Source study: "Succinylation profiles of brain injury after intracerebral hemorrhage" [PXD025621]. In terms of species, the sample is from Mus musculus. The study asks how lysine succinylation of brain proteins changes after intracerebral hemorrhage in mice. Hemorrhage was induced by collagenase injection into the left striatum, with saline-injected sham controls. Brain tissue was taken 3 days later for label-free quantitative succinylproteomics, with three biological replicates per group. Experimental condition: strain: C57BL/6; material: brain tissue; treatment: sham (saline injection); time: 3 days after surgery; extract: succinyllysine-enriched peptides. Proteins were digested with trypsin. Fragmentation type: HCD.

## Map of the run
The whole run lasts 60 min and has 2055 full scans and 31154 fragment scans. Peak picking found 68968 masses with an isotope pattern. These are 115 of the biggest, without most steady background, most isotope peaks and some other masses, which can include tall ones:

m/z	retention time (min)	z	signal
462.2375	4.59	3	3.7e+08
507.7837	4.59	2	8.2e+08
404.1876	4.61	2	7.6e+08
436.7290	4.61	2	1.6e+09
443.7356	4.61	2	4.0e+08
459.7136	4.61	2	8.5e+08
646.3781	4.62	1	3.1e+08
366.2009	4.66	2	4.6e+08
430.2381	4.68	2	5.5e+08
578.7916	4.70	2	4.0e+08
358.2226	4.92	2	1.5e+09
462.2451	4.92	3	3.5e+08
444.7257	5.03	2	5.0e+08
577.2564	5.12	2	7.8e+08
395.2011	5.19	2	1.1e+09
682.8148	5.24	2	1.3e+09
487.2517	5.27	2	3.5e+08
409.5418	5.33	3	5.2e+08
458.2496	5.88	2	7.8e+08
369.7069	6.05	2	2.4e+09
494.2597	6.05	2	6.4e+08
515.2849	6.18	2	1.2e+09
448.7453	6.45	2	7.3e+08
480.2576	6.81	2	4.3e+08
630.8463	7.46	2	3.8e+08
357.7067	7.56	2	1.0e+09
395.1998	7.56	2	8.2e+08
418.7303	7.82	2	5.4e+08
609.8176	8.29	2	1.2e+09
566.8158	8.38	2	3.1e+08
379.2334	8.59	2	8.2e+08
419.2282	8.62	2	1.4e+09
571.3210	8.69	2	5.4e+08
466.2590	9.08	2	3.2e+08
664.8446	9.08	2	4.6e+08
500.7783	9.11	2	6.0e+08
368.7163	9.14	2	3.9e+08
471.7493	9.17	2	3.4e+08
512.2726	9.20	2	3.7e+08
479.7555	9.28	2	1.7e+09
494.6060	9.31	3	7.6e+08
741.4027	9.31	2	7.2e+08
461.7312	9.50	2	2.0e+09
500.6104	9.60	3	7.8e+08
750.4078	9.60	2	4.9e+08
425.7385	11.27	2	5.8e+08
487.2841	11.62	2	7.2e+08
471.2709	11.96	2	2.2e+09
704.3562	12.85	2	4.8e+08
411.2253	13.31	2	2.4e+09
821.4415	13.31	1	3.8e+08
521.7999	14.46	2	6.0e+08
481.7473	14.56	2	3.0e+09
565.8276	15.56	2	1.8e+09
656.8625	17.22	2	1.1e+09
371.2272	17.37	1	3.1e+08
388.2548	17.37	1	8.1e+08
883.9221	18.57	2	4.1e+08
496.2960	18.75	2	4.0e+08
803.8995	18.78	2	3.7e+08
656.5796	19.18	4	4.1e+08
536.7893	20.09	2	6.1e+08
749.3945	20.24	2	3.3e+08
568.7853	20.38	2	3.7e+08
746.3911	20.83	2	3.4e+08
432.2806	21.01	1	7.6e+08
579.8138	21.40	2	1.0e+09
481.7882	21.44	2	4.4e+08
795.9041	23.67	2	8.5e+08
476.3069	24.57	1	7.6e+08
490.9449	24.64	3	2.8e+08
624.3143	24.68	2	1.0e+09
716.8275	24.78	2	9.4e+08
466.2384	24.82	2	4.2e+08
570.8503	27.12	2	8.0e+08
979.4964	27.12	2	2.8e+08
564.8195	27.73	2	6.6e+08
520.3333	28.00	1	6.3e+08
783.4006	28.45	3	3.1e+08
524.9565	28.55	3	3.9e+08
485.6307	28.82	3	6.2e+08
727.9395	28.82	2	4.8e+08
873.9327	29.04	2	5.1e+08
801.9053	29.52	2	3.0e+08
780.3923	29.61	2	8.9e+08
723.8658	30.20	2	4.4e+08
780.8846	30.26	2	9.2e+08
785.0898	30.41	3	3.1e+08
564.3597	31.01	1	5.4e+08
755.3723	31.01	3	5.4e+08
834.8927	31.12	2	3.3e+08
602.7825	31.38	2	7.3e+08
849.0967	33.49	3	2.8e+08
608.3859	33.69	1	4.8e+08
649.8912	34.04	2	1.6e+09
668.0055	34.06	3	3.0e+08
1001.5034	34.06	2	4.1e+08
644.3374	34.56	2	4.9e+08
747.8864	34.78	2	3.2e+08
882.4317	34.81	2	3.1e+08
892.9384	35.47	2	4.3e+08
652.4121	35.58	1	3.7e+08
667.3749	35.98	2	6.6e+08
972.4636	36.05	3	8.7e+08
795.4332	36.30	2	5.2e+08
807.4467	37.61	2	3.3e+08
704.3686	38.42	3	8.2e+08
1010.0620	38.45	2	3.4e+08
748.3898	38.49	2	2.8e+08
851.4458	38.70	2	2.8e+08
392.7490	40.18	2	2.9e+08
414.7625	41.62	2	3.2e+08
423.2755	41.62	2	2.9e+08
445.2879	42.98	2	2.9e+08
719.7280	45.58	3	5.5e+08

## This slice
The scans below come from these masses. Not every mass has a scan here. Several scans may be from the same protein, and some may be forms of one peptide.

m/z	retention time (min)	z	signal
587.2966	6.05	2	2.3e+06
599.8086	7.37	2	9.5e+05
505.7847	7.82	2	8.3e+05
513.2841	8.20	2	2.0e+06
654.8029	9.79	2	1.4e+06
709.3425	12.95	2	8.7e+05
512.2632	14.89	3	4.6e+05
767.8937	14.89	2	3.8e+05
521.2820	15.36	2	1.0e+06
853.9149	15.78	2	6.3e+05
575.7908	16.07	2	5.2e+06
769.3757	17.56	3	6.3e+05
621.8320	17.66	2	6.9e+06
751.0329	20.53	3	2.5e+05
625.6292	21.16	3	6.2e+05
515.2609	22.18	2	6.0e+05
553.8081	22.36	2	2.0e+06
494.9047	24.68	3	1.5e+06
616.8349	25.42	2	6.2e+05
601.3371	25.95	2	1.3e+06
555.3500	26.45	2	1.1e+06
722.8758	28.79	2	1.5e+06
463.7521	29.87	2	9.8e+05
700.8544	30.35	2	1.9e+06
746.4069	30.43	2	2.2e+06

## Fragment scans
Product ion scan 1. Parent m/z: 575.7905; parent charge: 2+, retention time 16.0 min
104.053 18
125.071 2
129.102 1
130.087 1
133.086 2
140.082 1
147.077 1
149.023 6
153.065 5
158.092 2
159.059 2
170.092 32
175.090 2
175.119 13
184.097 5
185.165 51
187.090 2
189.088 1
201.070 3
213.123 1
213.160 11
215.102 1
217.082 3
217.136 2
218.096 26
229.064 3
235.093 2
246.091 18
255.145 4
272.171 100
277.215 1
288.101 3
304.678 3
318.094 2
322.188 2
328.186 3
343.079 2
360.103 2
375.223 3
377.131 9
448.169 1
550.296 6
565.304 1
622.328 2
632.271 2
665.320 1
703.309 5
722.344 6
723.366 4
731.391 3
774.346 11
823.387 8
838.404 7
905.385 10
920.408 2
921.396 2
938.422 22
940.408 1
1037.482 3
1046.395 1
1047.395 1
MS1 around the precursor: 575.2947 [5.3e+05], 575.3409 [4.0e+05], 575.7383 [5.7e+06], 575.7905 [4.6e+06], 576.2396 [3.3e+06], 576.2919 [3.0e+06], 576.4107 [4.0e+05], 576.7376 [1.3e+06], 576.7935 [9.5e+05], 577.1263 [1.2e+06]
Best match: LVDTGDK[Succinyl]FR [0.99]
From: Spectrin beta chain, non-erythrocytic 1 (Sptbn1, Q62261)
Fragment assignments:
175.119 → y1
322.188 → y2
550.296 → y3
665.320 → y4
722.344 → y5
823.387 → y6
938.422 → y7
1037.482 → y8
213.160 → b2
328.186 → b3
158.092 → y1-NH3
920.408 → y7-H2O
921.396 → y7-NH3
185.165 → a2

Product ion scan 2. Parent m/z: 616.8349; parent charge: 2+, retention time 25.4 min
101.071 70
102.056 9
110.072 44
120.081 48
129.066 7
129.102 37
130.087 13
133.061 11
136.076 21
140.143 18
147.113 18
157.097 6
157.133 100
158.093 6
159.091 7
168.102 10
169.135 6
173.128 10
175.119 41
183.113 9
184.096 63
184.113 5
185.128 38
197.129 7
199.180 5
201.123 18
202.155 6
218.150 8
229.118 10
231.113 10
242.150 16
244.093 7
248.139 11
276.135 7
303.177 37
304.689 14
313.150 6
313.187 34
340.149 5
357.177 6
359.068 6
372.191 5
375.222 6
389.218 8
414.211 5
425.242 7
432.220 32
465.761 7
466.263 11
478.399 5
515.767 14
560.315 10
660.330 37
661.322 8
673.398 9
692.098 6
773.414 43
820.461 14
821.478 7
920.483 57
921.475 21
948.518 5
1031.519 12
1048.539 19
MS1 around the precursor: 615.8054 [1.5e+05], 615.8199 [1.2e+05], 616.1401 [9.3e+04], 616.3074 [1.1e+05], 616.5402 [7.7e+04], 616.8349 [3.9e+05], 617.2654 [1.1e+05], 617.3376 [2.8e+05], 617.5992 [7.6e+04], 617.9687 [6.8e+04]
Best match: ALQFLK[Succinyl]EQR [0.99]
From: Spectrin beta chain, non-erythrocytic 1 (Sptbn1, Q62261) (or a close relative)
Fragment assignments:
175.119 → y1
303.177 → y2
432.220 → y3
660.330 → y4
773.414 → y5
920.483 → y6
1048.539 → y7
185.128 → b2
313.187 → b3
158.093 → y1-NH3
414.211 → y3-H2O
1031.519 → y7-NH3
515.767 → y7-H2O++
157.133 → a2
242.150 → int(LQ)
248.139 → int(QF-CO)
276.135 → int(QF)
389.218 → int(LQF)
101.071 → imm Q
102.056 → imm E
120.081 → imm F

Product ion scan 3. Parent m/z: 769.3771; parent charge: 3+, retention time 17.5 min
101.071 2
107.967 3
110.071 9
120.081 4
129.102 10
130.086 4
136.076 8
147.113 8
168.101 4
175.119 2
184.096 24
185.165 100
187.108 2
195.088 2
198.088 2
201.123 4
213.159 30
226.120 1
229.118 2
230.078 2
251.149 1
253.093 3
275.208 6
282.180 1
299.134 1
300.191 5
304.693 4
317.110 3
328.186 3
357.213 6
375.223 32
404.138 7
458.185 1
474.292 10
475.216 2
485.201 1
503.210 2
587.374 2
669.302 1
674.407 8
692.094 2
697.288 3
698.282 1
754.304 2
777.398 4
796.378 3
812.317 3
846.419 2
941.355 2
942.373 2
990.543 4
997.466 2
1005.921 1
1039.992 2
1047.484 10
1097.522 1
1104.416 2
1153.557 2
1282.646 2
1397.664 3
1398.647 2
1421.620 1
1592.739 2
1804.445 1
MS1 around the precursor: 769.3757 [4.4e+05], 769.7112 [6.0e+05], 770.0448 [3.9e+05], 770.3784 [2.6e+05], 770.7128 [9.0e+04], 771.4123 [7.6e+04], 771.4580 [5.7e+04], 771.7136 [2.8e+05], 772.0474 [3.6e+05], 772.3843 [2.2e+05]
Best match: IVSSNDVGHDEYSTQSLVK[Succinyl]K [0.99]
From: Spectrin beta chain, non-erythrocytic 1 (Sptbn1, Q62261)
Fragment assignments:
147.113 → y1
375.223 → y2
474.292 → y3
587.374 → y4
674.407 → y5
990.543 → y8
1282.646 → y10
1397.664 → y11
796.378 → y13++
1047.484 → y18++
213.159 → b2
300.191 → b3
129.102 → y1-H2O
130.086 → y1-NH3
357.213 → y2-H2O
282.180 → b3-H2O
185.165 → a2
1153.557 → p++
187.108 → int(VS)
195.088 → int(GH)
201.123 → int(SL)
230.078 → int(ND)
253.093 → int(HD)
317.110 → int(SND)
328.186 → int(VK[Succinyl])
404.138 → int(SSND)
101.071 → imm Q
110.071 → imm H
136.076 → imm Y

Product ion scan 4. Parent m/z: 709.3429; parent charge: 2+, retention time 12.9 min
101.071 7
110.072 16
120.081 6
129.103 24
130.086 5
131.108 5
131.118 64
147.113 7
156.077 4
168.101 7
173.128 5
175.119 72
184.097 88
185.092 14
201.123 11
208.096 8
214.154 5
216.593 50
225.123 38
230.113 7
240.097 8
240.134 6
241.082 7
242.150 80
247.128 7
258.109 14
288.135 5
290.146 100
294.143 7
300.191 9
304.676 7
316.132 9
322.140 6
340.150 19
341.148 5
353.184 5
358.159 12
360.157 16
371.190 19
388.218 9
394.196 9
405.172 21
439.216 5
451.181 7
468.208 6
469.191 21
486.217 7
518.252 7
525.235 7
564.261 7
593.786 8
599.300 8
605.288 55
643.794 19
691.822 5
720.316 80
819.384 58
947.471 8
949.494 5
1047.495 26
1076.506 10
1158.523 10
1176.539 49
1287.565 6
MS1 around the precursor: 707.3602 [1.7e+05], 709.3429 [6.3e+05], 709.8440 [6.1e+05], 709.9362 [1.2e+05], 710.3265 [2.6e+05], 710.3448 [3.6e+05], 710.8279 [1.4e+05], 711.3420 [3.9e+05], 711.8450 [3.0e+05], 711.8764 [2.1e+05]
Best match: IQEK[Succinyl]VDSIDDR [0.99]
From: Spectrin beta chain, non-erythrocytic 1 (Sptbn1, Q62261)
Fragment assignments:
175.119 → y1
290.146 → y2
405.172 → y3
518.252 → y4
605.288 → y5
720.316 → y6
819.384 → y7
1047.495 → y8
1176.539 → y9
242.150 → b2
371.190 → b3
599.300 → b4
294.143 → y5-H2O++
1158.523 → y9-H2O
1287.565 → y10-NH3
643.794 → y10-H2O++
225.123 → b2-NH3
353.184 → b3-H2O
214.154 → a2
173.128 → int(SI-CO)
201.123 → int(SI)
230.113 → int(QE-CO)
240.097 → int(QE-H2O)
258.109 → int(QE)
340.150 → int(EK[Succinyl]-H2O)
358.159 → int(EK[Succinyl])
468.208 → int(QEK[Succinyl]-H2O)
486.217 → int(QEK[Succinyl])
101.071 → imm Q

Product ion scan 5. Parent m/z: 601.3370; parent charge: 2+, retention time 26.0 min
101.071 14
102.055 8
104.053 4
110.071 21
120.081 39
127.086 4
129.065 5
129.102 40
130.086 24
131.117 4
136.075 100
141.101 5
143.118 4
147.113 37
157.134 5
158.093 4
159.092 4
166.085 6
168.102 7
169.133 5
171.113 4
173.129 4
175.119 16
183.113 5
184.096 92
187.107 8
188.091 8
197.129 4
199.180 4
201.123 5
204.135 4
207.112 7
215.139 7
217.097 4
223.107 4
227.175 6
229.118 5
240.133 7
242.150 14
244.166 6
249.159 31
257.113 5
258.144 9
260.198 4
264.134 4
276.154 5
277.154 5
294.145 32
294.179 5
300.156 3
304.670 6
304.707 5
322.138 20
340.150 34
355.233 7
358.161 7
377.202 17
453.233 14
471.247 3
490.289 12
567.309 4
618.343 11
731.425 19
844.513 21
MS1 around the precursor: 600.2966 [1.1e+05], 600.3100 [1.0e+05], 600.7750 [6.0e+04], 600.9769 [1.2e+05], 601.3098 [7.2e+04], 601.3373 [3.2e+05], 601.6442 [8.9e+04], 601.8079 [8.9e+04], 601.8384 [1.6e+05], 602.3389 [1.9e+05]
Best match: EK[Succinyl]LLQLTEK [0.99]
From: Spectrin beta chain, non-erythrocytic 1 (Sptbn1, Q62261)
Fragment assignments:
147.113 → y1
276.154 → y2
377.202 → y3
490.289 → y4
618.343 → y5
731.425 → y6
844.513 → y7
358.161 → b2
471.247 → b3
129.102 → y1-H2O
130.086 → y1-NH3
258.144 → y2-H2O
340.150 → b2-H2O
453.233 → b3-H2O
567.309 → b4-NH3
102.055 → a1
355.233 → int(LLQ)
101.071 → imm Q

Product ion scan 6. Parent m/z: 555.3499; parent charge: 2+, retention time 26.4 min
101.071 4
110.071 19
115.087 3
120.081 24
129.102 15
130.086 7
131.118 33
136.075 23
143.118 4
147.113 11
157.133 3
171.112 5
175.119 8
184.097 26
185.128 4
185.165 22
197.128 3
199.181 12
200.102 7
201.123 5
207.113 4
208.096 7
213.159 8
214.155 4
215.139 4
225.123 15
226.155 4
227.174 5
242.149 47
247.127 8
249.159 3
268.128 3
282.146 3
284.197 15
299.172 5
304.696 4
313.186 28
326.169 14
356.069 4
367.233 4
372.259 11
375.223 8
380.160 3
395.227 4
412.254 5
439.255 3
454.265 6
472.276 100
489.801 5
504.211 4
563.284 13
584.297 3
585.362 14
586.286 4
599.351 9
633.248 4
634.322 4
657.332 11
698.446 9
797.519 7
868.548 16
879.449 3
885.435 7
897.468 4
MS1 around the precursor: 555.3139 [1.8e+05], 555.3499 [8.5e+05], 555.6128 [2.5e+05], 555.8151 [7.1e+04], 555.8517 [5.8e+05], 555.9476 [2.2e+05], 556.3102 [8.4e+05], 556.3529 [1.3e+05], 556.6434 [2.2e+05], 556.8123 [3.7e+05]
Best match: IQAVLLPK[Succinyl]K [0.90]
From: Histone H2A type 1-B (H2ac4, C0HKE1) (or a close relative)
Fragment assignments:
147.113 → y1
375.223 → y2
472.276 → y3
585.362 → y4
698.446 → y5
797.519 → y6
868.548 → y7
242.149 → b2
313.186 → b3
412.254 → b4
129.102 → y1-H2O
130.086 → y1-NH3
454.265 → y3-H2O
225.123 → b2-NH3
395.227 → b4-NH3
214.155 → a2
143.118 → int(AV-CO)
171.112 → int(AV)
185.165 → int(VL-CO)
199.181 → int(LL-CO)
200.102 → int(QA)
213.159 → int(VL)
227.174 → int(LL)
284.197 → int(AVL)
299.172 → int(QAV)
326.169 → int(PK[Succinyl])
439.255 → int(LPK[Succinyl])
101.071 → imm Q

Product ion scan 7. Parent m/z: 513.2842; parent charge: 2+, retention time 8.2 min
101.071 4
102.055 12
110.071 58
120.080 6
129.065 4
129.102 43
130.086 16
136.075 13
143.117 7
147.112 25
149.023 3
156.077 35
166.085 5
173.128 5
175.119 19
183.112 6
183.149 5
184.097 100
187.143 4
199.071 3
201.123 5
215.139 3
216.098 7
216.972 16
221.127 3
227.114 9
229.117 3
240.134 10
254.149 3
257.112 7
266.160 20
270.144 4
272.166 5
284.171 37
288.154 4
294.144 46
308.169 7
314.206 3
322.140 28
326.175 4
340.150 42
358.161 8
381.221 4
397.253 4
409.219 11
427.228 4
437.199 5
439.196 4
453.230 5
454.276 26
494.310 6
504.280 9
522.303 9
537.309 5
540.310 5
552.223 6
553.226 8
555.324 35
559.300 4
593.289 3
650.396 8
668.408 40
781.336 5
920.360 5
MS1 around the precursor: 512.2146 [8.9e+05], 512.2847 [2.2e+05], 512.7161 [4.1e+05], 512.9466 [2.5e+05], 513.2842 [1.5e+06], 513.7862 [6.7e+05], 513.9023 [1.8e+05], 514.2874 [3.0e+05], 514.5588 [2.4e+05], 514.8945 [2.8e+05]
Best match: EK[Succinyl]LTGLHK [0.99]
From: Spectrin beta chain, non-erythrocytic 1 (Sptbn1, Q62261)
Fragment assignments:
147.112 → y1
284.171 → y2
397.253 → y3
454.276 → y4
555.324 → y5
668.408 → y6
358.161 → b2
129.102 → y1-H2O
130.086 → y1-NH3
266.160 → y2-H2O
537.309 → y5-H2O
650.396 → y6-H2O
340.150 → b2-H2O
453.230 → b3-H2O
102.055 → a1
504.280 → p-H2O++
308.169 → int(GLH)
409.219 → int(TGLH)
110.071 → imm H

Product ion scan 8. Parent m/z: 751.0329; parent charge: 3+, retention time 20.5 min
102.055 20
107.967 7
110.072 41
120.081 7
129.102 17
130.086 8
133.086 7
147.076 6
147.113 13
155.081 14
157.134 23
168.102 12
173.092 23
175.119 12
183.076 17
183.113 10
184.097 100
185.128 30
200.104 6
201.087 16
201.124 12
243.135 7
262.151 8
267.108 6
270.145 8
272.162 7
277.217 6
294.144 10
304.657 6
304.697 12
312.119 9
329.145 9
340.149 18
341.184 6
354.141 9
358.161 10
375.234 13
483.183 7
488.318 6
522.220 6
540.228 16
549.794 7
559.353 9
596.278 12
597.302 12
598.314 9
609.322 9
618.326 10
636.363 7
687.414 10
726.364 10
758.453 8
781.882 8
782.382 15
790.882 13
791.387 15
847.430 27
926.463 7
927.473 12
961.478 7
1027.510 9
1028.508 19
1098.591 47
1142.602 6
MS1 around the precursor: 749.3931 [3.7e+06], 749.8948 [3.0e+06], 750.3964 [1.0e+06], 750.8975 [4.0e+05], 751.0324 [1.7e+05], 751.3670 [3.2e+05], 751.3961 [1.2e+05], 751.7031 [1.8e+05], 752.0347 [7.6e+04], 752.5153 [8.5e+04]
Best match: EAEK[Succinyl]LESEHPDQAQAILSR [0.99]
From: Spectrin beta chain, non-erythrocytic 1 (Sptbn1, Q62261)
Fragment assignments:
175.119 → y1
262.151 → y2
375.234 → y3
488.318 → y4
559.353 → y5
687.414 → y6
758.453 → y7
1098.591 → y10
549.794 → y10++
618.326 → y11++
726.364 → y13++
790.882 → y14++
847.430 → y15++
961.478 → y16++
201.087 → b2
609.322 → y11-H2O++
781.882 → y14-H2O++
782.382 → y14-NH3++
183.076 → b2-H2O
312.119 → b3-H2O
540.228 → b4-H2O
102.055 → a1
173.092 → a2
157.134 → int(AI-CO)
183.113 → int(LS-H2O)
185.128 → int(AI)
200.104 → int(QA)
201.124 → int(LS)
243.135 → int(LE)
267.108 → int(EH)
340.149 → int(EK[Succinyl]-H2O)
354.141 → int(SEH)
358.161 → int(EK[Succinyl])
483.183 → int(ESEH)
110.072 → imm H
791.387 → y14++ 13C

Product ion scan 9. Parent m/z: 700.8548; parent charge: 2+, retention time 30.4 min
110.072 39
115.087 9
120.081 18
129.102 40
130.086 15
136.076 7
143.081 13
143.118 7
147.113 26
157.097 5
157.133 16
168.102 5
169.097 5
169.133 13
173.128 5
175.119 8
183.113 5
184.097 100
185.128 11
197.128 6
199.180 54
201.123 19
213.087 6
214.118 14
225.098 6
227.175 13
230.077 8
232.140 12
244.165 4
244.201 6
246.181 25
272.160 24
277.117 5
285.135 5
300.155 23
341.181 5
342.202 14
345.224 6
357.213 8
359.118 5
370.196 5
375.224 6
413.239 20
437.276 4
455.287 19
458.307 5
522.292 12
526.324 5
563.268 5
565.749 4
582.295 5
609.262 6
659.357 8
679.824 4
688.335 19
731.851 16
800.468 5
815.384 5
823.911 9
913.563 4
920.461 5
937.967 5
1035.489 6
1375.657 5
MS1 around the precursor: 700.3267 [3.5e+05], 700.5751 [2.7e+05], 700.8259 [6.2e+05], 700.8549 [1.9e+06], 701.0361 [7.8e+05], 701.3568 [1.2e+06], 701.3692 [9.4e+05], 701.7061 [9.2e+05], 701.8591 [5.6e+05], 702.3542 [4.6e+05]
Best match: NDEELNK[Succinyl]LLGR [0.90]
From: Histone H2A type 1-B (H2ac4, C0HKE1) (or a close relative)
Fragment assignments:
175.119 → y1
232.140 → y2
345.224 → y3
458.307 → y4
800.468 → y6
230.077 → b2
359.118 → b3

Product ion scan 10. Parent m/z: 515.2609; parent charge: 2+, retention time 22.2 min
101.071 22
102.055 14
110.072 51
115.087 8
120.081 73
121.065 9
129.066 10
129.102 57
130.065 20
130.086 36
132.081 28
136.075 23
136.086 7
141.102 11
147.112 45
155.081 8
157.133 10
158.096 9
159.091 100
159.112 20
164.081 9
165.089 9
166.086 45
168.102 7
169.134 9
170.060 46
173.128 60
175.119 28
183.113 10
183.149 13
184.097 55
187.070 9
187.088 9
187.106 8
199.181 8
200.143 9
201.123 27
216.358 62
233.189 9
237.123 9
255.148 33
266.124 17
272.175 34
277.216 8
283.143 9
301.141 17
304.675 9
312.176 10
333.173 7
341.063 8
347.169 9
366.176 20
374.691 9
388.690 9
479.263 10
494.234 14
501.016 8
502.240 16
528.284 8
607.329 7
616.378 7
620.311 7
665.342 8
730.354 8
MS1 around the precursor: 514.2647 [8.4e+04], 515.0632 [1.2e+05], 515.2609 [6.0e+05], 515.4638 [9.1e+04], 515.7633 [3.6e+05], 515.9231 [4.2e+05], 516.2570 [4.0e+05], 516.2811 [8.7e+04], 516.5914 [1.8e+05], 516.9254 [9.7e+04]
Best match: WLK[Succinyl]HQAF [0.70] or other [0.30]
From: Spectrin beta chain, non-erythrocytic 1 (Sptbn1, Q62261), if the peptide is right
Fragment assignments:
166.086 → y1
237.123 → y2
502.240 → y4
730.354 → y5
528.284 → b3
665.342 → b4
333.173 → b4++
347.169 → y3-H2O
388.690 → b5-NH3++
272.175 → a2
479.263 → int(LK[Succinyl]H)
494.234 → int(K[Succinyl]HQ)
101.071 → imm Q
110.072 → imm H
120.081 → imm F
159.091 → imm W

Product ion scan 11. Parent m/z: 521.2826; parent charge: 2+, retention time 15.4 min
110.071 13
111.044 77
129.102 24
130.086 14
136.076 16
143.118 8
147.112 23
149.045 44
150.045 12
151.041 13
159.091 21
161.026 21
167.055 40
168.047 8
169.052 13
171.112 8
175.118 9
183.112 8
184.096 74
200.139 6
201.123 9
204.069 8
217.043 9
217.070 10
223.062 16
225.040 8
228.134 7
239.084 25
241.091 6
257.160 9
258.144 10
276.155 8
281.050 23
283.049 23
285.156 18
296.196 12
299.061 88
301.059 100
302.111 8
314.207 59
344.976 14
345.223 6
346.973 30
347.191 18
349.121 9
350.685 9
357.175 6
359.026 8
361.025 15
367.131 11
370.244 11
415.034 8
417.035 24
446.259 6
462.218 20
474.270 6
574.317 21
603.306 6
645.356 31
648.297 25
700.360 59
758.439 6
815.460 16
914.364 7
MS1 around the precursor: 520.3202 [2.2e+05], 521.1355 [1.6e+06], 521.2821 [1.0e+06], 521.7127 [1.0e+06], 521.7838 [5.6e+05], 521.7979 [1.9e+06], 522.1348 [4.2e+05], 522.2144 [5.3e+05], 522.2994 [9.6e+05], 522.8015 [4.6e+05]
Best match: K[Succinyl]LPEELGR [0.80] or other [0.20]
From: Spectrin beta chain, non-erythrocytic 1 (Sptbn1, Q62261), if the peptide is right
Fragment assignments:
175.118 → y1
345.223 → y3
474.270 → y4
603.306 → y5
700.360 → y6
350.685 → y6++
201.123 → a1
314.207 → a2

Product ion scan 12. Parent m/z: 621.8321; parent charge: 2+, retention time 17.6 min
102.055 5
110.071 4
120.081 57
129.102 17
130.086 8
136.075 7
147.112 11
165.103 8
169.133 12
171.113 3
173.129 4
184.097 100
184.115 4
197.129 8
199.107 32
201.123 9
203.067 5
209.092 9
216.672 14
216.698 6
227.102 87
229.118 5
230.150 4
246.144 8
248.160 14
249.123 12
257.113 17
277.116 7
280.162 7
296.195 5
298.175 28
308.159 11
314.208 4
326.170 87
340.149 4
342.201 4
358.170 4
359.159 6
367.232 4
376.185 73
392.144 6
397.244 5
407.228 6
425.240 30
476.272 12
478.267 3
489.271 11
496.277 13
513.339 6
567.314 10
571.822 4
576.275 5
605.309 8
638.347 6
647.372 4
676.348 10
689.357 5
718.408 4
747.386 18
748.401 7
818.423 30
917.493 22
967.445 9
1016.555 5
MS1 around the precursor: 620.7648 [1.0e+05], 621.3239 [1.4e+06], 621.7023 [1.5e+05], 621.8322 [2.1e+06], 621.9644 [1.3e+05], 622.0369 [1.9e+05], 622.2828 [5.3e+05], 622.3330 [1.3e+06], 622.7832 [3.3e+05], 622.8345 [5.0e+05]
Best match: DLPVAEAATK[Succinyl]K [0.60] or DLPAVEAATK[Succinyl]K [0.15] or other [0.25]
Fragment assignments (best match):
147.112 → y1
476.272 → y3
747.386 → y6
818.423 → y7
917.493 → y8
229.118 → b2
326.170 → b3
425.240 → b4
496.277 → b5
129.102 → y1-H2O
130.086 → y1-NH3
308.159 → b3-H2O
407.228 → b4-H2O
478.267 → b5-H2O
201.123 → a2
298.175 → a3
397.244 → a4
102.055 → imm E

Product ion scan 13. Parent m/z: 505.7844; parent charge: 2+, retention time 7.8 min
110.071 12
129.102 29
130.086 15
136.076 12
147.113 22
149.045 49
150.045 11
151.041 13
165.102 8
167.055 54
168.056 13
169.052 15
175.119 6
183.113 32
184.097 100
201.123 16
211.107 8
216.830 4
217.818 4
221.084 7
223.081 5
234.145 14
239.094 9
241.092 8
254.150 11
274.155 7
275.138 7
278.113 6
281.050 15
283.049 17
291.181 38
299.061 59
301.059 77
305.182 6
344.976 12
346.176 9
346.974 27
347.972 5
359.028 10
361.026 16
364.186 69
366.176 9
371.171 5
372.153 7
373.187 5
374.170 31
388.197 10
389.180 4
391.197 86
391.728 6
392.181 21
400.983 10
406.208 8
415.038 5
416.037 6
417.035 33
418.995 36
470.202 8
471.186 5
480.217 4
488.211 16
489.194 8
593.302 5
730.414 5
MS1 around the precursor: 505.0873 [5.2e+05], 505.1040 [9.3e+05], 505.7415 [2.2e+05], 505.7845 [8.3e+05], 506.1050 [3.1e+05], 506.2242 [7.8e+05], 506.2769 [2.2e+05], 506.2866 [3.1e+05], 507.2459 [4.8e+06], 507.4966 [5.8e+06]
Best match: K[Succinyl]HNLLASK [0.90]
From: Spectrin beta chain, non-erythrocytic 1 (Sptbn1, Q62261)
Fragment assignments:
147.113 → y1
234.145 → y2
305.182 → y3
391.728 → y7++
366.176 → b2
480.217 → b3
593.302 → b4
129.102 → y1-H2O
130.086 → y1-NH3
201.123 → a1
110.071 → imm H

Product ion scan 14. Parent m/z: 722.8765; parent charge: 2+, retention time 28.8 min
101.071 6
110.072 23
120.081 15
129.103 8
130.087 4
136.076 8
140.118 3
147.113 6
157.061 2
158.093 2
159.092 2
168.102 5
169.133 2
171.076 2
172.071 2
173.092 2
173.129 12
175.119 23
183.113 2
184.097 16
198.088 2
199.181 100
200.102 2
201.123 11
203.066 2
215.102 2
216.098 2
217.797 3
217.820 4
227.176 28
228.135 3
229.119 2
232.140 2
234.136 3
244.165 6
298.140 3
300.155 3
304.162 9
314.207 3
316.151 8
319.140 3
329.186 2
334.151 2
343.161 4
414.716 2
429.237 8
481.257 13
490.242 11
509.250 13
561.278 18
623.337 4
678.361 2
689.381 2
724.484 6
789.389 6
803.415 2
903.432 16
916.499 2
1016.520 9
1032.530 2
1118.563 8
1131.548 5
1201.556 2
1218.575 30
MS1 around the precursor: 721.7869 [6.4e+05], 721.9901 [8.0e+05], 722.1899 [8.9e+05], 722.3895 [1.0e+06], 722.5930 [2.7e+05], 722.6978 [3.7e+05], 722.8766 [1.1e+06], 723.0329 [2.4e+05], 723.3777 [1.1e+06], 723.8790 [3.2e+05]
Best match: LISDINK[Succinyl]AWER [0.99]
From: Spectrin beta chain, non-erythrocytic 1 (Sptbn1, Q62261)
Fragment assignments:
175.119 → y1
304.162 → y2
490.242 → y3
561.278 → y4
789.389 → y5
903.432 → y6
1016.520 → y7
1131.548 → y8
1218.575 → y9
227.176 → b2
314.207 → b3
429.237 → b4
158.093 → y1-NH3
1201.556 → y9-NH3
199.181 → a2
173.129 → int(IS-CO)
183.113 → int(IS-H2O)
201.123 → int(IS)
203.066 → int(SD)
228.135 → int(IN)
229.119 → int(DI)
298.140 → int(ISD-H2O)
300.155 → int(K[Succinyl]A)
316.151 → int(ISD)
343.161 → int(NK[Succinyl])
159.092 → imm W

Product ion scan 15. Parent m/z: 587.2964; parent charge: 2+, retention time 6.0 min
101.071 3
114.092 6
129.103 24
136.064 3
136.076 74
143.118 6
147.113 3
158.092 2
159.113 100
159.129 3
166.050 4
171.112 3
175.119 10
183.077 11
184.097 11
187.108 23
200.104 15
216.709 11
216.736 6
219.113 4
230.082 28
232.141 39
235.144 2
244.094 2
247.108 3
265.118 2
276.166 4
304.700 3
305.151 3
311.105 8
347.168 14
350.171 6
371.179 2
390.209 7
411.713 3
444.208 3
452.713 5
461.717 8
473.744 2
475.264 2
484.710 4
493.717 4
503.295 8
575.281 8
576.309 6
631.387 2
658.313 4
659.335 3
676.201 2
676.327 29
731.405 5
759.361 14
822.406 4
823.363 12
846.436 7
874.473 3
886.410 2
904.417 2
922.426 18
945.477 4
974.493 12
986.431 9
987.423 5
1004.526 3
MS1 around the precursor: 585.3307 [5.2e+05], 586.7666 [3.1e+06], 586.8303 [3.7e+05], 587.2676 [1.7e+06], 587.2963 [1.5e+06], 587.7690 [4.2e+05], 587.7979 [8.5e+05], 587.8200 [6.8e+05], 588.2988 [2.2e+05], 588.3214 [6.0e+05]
Best match: AQQDK[Succinyl]LNTR [0.90]
From: Spectrin beta chain, non-erythrocytic 1 (Sptbn1, Q62261)
Fragment assignments:
175.119 → y1
276.166 → y2
390.209 → y3
503.295 → y4
731.405 → y5
846.436 → y6
974.493 → y7
200.104 → b2
158.092 → y1-NH3
183.077 → b2-NH3
101.071 → imm Q

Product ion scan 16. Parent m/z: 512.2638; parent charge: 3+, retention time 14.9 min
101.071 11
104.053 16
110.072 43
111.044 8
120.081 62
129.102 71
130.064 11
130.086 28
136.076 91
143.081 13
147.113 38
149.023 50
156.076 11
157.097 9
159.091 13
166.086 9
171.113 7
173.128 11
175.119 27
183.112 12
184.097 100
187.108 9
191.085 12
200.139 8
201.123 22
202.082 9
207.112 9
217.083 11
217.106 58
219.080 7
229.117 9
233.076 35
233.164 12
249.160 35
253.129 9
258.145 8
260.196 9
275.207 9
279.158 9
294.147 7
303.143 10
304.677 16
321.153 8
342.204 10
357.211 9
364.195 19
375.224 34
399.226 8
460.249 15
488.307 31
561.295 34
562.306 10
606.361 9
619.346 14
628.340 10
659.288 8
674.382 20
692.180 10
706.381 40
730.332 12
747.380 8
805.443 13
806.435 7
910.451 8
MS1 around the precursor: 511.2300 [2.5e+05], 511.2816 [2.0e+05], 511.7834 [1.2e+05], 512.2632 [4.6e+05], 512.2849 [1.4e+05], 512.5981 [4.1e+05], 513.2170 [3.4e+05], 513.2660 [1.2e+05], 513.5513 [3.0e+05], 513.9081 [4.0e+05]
Best match: AKDEQSAVSMLK[Succinyl]K [0.99]
From: Spectrin beta chain, non-erythrocytic 1 (Sptbn1, Q62261)
Fragment assignments:
147.113 → y1
375.224 → y2
488.307 → y3
619.346 → y4
706.381 → y5
805.443 → y6
200.139 → b2
659.288 → b6
730.332 → b7
129.102 → y1-H2O
130.086 → y1-NH3
357.211 → y2-H2O
183.112 → b2-NH3
321.153 → b6-H2O++
258.145 → int(SAV)
101.071 → imm Q
104.053 → imm M

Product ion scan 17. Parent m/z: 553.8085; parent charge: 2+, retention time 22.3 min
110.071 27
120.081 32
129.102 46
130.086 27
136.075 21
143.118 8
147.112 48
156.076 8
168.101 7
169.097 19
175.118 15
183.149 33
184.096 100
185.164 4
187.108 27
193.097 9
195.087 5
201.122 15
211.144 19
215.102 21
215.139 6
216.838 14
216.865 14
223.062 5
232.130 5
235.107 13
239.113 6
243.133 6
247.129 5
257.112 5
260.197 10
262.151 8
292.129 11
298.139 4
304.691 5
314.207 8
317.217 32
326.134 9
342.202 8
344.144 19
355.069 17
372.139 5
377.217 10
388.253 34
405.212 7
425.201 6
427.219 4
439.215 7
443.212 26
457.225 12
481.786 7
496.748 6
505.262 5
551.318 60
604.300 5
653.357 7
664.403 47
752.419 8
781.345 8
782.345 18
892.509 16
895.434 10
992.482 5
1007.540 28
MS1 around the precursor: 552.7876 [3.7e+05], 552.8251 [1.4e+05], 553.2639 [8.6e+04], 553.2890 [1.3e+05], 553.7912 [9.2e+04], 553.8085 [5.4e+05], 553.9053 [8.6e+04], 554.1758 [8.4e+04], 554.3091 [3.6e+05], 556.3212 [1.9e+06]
Best match: VDK[Succinyl]LYAGLK [0.99]
From: Spectrin beta chain, non-erythrocytic 1 (Sptbn1, Q62261)
Fragment assignments:
147.112 → y1
260.197 → y2
317.217 → y3
388.253 → y4
551.318 → y5
664.403 → y6
892.509 → y7
1007.540 → y8
215.102 → b2
443.212 → b3
129.102 → y1-H2O
130.086 → y1-NH3
425.201 → b3-H2O
187.108 → a2
292.129 → int(YAG)
405.212 → int(LYAG)
457.225 → int(DK[Succinyl]L)
505.262 → int(K[Succinyl]LY)
136.075 → imm Y

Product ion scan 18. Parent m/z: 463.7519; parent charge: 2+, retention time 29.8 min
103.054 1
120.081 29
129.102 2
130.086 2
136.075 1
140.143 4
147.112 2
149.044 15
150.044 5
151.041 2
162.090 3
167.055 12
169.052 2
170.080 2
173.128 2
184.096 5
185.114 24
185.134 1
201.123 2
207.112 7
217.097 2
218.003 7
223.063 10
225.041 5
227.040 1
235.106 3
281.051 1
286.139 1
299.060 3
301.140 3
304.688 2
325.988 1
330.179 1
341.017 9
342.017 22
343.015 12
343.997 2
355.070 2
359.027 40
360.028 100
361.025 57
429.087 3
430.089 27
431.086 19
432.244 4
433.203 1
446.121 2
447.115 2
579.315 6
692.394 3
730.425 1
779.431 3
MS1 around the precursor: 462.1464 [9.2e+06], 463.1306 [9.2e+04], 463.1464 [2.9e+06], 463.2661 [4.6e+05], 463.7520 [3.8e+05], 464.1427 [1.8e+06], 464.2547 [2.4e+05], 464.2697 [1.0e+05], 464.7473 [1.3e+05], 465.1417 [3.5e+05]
Best match: FSLFGK[Succinyl]K [0.90]
From: Spectrin beta chain, non-erythrocytic 1 (Sptbn1, Q62261)
Fragment assignments:
147.112 → y1
432.244 → y3
579.315 → y4
692.394 → y5
779.431 → y6
235.106 → b2
129.102 → y1-H2O
130.086 → y1-NH3
217.097 → b2-H2O
330.179 → b3-H2O
207.112 → a2
120.081 → imm F

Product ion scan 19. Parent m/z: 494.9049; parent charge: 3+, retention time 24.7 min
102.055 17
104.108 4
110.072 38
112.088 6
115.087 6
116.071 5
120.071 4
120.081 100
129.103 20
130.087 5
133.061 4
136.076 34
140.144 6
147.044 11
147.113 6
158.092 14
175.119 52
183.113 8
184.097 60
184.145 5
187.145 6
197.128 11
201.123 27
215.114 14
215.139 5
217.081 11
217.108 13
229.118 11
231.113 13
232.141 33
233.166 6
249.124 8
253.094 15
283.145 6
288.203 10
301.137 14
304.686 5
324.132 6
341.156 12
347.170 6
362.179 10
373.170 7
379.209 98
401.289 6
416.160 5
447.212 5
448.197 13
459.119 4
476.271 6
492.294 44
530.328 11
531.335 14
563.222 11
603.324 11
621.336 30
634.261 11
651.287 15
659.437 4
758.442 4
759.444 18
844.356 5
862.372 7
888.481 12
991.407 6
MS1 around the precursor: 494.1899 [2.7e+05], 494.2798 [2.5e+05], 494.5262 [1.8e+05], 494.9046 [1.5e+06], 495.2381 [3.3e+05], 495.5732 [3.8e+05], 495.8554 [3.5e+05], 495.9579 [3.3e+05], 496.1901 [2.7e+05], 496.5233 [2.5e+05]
Best match: FYHDAK[Succinyl]EIFGR [0.99]
From: Spectrin beta chain, non-erythrocytic 1 (Sptbn1, Q62261)
Fragment assignments:
175.119 → y1
232.141 → y2
379.209 → y3
492.294 → y4
621.336 → y5
448.197 → b3
563.222 → b4
634.261 → b5
862.372 → b6
991.407 → b7
158.092 → y1-NH3
215.114 → y2-NH3
362.179 → y3-NH3
603.324 → y5-H2O
844.356 → b6-H2O
283.145 → a2
253.094 → int(HD)
324.132 → int(HDA)
102.055 → imm E
110.072 → imm H
112.088 → imm R-NH3
120.081 → imm F
136.076 → imm Y

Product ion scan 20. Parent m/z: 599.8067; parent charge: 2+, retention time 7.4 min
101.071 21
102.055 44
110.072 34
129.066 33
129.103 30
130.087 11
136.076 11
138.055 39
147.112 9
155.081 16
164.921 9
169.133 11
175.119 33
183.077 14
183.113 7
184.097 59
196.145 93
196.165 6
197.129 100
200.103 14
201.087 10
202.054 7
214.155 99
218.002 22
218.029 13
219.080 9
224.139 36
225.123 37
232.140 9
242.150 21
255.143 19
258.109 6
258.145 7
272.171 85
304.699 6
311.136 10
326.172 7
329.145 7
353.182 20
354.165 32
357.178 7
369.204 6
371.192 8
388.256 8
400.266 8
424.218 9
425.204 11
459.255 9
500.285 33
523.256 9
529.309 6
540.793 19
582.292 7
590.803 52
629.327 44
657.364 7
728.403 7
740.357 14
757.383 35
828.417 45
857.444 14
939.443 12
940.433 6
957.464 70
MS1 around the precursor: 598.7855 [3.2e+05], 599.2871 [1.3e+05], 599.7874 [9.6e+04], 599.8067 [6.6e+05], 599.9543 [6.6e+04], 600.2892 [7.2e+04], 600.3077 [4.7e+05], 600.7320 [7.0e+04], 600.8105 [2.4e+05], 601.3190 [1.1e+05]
Best match: QIEAQEK[Succinyl]PR [0.99]
From: Spectrin beta chain, non-erythrocytic 1 (Sptbn1, Q62261)
Fragment assignments:
175.119 → y1
272.171 → y2
500.285 → y3
629.327 → y4
757.383 → y5
828.417 → y6
957.464 → y7
242.150 → b2
371.192 → b3
255.143 → y2-NH3
740.357 → y5-NH3
939.443 → y7-H2O
940.433 → y7-NH3
224.139 → b2-H2O
225.123 → b2-NH3
353.182 → b3-H2O
354.165 → b3-NH3
424.218 → b4-H2O
425.204 → b4-NH3
101.071 → a1
214.155 → a2
590.803 → p-H2O++
183.077 → int(EA-H2O)
200.103 → int(AQ)
201.087 → int(EA)
258.109 → int(QE)
311.136 → int(EAQ-H2O)
326.172 → int(K[Succinyl]P)
329.145 → int(EAQ)
102.055 → imm E

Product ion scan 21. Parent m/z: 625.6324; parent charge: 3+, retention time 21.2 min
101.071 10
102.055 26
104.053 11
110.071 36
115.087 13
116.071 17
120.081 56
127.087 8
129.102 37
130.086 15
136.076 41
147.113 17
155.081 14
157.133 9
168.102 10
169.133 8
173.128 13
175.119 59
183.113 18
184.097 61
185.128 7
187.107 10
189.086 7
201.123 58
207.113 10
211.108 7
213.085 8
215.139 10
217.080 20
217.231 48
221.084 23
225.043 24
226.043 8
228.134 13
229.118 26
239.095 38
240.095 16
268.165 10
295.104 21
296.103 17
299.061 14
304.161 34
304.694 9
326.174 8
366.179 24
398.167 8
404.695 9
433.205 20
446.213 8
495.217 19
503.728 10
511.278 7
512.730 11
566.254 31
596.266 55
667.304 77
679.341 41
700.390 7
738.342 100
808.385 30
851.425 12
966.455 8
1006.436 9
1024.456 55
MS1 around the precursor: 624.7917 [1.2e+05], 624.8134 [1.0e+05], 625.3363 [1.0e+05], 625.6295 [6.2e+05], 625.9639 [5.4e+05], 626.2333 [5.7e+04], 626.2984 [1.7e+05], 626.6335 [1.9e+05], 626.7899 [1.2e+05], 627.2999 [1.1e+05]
Best match: K[Succinyl]HEAIETDIAAYEER [0.99]
From: Spectrin beta chain, non-erythrocytic 1 (Sptbn1, Q62261)
Fragment assignments:
175.119 → y1
304.161 → y2
433.205 → y3
596.266 → y4
667.304 → y5
738.342 → y6
851.425 → y7
966.455 → y8
366.179 → b2
495.217 → b3
566.254 → b4
679.341 → b5
808.385 → b6
404.695 → b6++
1024.456 → b8
512.730 → b8++
446.213 → b7-H2O++
1006.436 → b8-H2O
503.728 → b8-H2O++
201.123 → a1
157.133 → int(AI-CO)
185.128 → int(AI)
189.086 → int(TD-CO)
217.080 → int(TD)
229.118 → int(DI)
102.055 → imm E
110.071 → imm H
136.076 → imm Y

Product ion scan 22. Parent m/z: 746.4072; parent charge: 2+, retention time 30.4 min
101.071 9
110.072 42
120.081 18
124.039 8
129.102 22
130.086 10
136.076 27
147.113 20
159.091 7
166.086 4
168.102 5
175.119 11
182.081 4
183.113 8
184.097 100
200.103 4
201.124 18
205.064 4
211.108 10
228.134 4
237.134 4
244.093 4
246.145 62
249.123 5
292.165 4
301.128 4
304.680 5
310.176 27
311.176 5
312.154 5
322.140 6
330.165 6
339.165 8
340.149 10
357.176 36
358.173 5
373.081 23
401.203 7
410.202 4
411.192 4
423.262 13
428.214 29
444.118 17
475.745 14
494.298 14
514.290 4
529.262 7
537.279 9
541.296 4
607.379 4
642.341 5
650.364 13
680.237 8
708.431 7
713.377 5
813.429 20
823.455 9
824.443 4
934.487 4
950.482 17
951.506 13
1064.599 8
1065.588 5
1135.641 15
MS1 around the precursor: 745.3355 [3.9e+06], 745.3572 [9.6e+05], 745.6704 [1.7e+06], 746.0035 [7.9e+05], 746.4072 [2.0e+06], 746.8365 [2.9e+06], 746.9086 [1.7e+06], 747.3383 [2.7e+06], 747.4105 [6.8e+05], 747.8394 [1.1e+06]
Best match: K[Succinyl]QALQDTLALYK [0.99]
From: Spectrin beta chain, non-erythrocytic 1 (Sptbn1, Q62261)
Fragment assignments:
147.113 → y1
310.176 → y2
423.262 → y3
494.298 → y4
607.379 → y5
708.431 → y6
823.455 → y7
951.506 → y8
1064.599 → y9
1135.641 → y10
357.176 → b2
428.214 → b3
541.296 → b4
129.102 → y1-H2O
130.086 → y1-NH3
292.165 → y2-H2O
934.487 → y8-NH3
339.165 → b2-H2O
340.149 → b2-NH3
410.202 → b3-H2O
411.192 → b3-NH3
201.124 → a1
312.154 → int(DTL-H2O)
330.165 → int(DTL)
401.203 → int(DTLA)
101.071 → imm Q
136.076 → imm Y

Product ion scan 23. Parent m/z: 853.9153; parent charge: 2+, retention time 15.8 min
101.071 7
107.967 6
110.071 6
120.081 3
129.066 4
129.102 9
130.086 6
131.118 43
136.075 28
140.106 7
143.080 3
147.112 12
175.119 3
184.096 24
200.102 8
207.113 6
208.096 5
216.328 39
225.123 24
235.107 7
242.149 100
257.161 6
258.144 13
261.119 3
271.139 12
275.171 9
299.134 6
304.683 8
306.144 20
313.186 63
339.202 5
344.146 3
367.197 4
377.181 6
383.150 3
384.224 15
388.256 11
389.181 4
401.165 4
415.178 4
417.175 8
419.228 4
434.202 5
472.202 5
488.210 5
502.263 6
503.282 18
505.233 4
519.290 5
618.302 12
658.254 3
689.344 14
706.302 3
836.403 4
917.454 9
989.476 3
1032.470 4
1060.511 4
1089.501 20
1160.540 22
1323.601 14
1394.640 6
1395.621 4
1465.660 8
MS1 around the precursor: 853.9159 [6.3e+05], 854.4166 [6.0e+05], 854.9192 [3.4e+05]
Best match: LQAAYAGDK[Succinyl]ADDIQK [0.99]
From: Spectrin beta chain, non-erythrocytic 1 (Sptbn1, Q62261)
Fragment assignments:
147.112 → y1
275.171 → y2
388.256 → y3
503.282 → y4
618.302 → y5
689.344 → y6
917.454 → y7
1160.540 → y10
1323.601 → y11
1394.640 → y12
242.149 → b2
313.186 → b3
384.224 → b4
129.102 → y1-H2O
130.086 → y1-NH3
257.161 → y2-H2O
258.144 → y2-NH3
225.123 → b2-NH3
367.197 → b4-NH3
129.066 → int(AG)
143.080 → int(AA)
200.102 → int(QA)
207.113 → int(AY-CO)
235.107 → int(AY)
271.139 → int(QAA)
306.144 → int(AAY)
344.146 → int(DK[Succinyl])
377.181 → int(AAYA)
401.165 → int(GDK[Succinyl])
415.178 → int(DK[Succinyl]A)
434.202 → int(QAAY)
472.202 → int(AGDK[Succinyl])
101.071 → imm Q
136.075 → imm Y

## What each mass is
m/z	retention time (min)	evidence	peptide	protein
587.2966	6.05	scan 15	AQQDK[Succinyl]LNTR	Sptbn1
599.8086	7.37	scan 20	QIEAQEK[Succinyl]PR	Sptbn1
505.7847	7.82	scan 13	K[Succinyl]HNLLASK	Sptbn1
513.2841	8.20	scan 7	EK[Succinyl]LTGLHK	Sptbn1
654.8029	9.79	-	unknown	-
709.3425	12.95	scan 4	IQEK[Succinyl]VDSIDDR	Sptbn1
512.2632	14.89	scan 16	AKDEQSAVSMLK[Succinyl]K	Sptbn1
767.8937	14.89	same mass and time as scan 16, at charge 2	AKDEQSAVSMLK[Succinyl]K	Sptbn1
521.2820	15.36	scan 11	K[Succinyl]LPEELGR (uncertain)	Sptbn1, if the peptide is right
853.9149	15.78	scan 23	LQAAYAGDK[Succinyl]ADDIQK	Sptbn1
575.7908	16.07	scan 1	LVDTGDK[Succinyl]FR	Sptbn1
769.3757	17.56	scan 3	IVSSNDVGHDEYSTQSLVK[Succinyl]K	Sptbn1
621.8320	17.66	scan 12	DLPVAEAATK[Succinyl]K (uncertain)	-
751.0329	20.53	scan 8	EAEK[Succinyl]LESEHPDQAQAILSR	Sptbn1
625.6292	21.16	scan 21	K[Succinyl]HEAIETDIAAYEER	Sptbn1
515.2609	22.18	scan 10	WLK[Succinyl]HQAF (uncertain)	Sptbn1, if the peptide is right
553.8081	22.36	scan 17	VDK[Succinyl]LYAGLK	Sptbn1
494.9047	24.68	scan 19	FYHDAK[Succinyl]EIFGR	Sptbn1
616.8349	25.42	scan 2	ALQFLK[Succinyl]EQR	Sptbn1 (or a close relative)
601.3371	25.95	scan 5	EK[Succinyl]LLQLTEK	Sptbn1
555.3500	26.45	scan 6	IQAVLLPK[Succinyl]K	H2ac4 (or a close relative)
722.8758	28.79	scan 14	LISDINK[Succinyl]AWER	Sptbn1
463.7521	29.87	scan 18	FSLFGK[Succinyl]K	Sptbn1
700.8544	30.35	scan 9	NDEELNK[Succinyl]LLGR	H2ac4 (or a close relative)
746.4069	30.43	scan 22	K[Succinyl]QALQDTLALYK	Sptbn1

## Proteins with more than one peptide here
- Scans 1, 2, 3, 4, 5, 7, 8, 13, 14, 15, 16, 17, 18, 19, 20, 21, 22 and 23: 18 peptides of Spectrin beta chain, non-erythrocytic 1 (Sptbn1, Q62261). These scans cover residues 119-127, 388-398, 463-477, 766-785, 842-853, 928-936, 1018-1036, 1246-1256, 1353-1360, 1478-1485, 1621-1633, 1676-1684, 1810-1820, 1870-1884, 1907-1915, 1933-1941, 1990-1998 and 2356-2362 of its 2363 residues. 1 of the peptides could also come from a close relative. Scans 10 and 11 may belong here too.
- Scans 6 and 9: 2 peptides of Histone H2A type 1-B (H2ac4, C0HKE1). These scans cover residues 90-100 and 112-120 of its 130 residues. Each could also come from a close relative.